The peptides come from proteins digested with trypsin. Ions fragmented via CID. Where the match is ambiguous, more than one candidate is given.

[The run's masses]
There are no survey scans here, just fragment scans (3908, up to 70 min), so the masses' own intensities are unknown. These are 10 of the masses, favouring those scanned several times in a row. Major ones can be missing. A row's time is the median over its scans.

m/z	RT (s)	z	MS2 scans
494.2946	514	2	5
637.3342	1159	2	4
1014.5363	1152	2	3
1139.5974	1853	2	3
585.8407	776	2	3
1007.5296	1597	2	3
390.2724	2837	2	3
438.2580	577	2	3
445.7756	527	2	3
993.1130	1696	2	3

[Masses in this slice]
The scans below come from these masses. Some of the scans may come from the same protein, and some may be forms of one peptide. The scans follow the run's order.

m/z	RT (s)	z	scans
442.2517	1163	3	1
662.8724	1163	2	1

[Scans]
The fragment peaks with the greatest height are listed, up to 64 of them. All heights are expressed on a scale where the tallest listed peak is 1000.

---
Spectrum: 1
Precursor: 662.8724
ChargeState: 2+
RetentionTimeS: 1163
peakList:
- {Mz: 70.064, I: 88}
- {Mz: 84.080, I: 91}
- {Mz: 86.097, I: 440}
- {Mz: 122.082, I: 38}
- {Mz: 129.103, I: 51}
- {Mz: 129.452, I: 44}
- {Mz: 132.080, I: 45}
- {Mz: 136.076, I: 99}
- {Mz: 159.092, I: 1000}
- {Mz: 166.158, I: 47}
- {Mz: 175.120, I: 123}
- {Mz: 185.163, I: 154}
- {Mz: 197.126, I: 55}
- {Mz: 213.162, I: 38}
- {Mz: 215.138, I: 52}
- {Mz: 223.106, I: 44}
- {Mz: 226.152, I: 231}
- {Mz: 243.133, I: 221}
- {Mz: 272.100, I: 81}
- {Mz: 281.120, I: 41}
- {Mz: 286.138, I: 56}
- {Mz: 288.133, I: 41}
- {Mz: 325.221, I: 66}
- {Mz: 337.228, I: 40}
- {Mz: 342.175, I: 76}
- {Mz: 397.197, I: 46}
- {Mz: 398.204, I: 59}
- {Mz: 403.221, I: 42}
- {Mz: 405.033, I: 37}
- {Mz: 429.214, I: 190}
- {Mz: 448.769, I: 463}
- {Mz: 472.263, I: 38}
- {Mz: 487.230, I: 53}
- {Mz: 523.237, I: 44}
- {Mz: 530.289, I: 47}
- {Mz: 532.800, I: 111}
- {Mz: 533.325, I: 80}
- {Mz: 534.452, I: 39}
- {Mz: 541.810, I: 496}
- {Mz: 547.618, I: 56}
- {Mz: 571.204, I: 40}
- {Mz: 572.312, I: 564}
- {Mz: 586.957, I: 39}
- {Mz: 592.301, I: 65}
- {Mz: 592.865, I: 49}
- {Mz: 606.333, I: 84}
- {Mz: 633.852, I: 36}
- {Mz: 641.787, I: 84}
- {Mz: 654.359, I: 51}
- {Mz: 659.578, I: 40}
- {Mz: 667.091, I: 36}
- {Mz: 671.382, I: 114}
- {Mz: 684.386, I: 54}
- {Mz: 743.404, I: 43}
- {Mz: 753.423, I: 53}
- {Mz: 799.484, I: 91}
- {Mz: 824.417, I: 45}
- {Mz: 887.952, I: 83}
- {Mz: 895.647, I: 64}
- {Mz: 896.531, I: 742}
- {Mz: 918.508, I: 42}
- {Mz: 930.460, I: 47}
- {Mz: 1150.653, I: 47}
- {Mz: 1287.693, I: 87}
Peak identities: 175.12 y1 +R, 572.31 y5, 671.38 y6 +V, 799.48 y7 +K, 896.53 y8 +P, 448.77 y8^2, 541.81 y9^2 +W, 606.33 y10^2 +E, 243.13 b2 +LE, 429.21 b3 +W, 654.36 b5 +PK, 753.42 b6 +V, 532.80 y9-H2O^2, 215.14 a2, 325.22 int. PKV, 398.20 int. VPSN, 70.06 immonium P, 84.08 immonium K-NH3, 86.10 immonium L/I, 159.09 immonium W
Best candidate: LEWPKVPSNVR
Confidence: 99%

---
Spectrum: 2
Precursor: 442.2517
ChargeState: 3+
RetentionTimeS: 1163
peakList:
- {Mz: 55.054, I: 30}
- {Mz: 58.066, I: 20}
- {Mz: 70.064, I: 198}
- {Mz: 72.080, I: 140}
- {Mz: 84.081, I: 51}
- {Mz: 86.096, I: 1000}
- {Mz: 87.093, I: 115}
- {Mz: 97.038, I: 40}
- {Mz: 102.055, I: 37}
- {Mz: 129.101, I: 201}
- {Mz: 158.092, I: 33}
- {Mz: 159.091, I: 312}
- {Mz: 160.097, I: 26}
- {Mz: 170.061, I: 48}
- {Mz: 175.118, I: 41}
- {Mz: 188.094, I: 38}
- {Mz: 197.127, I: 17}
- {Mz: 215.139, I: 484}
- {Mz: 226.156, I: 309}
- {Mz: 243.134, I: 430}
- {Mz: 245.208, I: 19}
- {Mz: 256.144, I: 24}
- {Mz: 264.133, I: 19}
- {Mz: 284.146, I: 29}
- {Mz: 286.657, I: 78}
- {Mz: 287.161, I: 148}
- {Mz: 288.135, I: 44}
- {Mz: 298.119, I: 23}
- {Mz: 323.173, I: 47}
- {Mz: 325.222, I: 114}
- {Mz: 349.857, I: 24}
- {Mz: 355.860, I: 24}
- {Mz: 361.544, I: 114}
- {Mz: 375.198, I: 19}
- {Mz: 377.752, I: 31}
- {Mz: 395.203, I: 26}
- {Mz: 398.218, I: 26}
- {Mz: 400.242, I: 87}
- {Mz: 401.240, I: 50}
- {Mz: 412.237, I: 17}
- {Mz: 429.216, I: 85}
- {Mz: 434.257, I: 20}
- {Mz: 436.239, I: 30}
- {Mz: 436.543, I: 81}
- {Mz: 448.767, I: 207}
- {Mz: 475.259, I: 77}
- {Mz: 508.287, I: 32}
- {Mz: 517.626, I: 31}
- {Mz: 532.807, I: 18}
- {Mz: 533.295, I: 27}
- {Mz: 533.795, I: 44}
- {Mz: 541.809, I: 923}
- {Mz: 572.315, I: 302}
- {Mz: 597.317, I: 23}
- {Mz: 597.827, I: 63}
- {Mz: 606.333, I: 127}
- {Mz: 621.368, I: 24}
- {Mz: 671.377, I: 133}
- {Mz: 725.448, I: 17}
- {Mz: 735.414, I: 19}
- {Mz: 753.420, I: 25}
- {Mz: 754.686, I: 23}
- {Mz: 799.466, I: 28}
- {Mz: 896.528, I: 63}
Same neutral mass as scan 1, in a different charge state and at about the same time. Recurring here: scan 1's y1, y5, y6, y7, y8, y8^2, y9^2 and y10^2.
Peak identities: 175.12 y1 +R, 475.26 y4 +SNV, 572.32 y5 +P, 286.66 y5^2, 671.38 y6 +V, 799.47 y7 +K, 400.24 y7^2, 896.53 y8 +P, 448.77 y8^2, 541.81 y9^2 +W, 606.33 y10^2 +E, 243.13 b2 +LE, 429.22 b3 +W, 753.42 b6 +PKV, 158.09 y1-NH3, 532.81 y9-H2O^2, 533.30 y9-NH3^2, 597.32 y10-H2O^2, 597.83 y10-NH3^2, 735.41 b6-H2O, 215.14 a2, 436.24 parent-H2O^3, 197.13 int. VP, 226.16 int. PK, 325.22 int. PKV, 70.06 immonium P, 72.08 immonium V, 84.08 immonium K-NH3, 86.10 immonium L/I, 102.06 immonium E, 159.09 immonium W
Best candidate: LEWPKVPSNVR
Confidence: 99%

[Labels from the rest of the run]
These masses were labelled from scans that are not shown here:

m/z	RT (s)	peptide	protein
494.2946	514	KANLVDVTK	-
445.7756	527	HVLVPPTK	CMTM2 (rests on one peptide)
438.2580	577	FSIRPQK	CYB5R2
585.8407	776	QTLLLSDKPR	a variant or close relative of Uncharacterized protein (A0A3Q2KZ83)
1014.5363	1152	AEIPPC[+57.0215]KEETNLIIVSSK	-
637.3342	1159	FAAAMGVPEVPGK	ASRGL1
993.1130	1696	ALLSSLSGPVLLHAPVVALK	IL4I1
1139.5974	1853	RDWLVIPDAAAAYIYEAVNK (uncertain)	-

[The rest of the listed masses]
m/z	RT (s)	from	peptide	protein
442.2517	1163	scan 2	LEWPKVPSNVR	-
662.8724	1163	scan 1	LEWPKVPSNVR	-
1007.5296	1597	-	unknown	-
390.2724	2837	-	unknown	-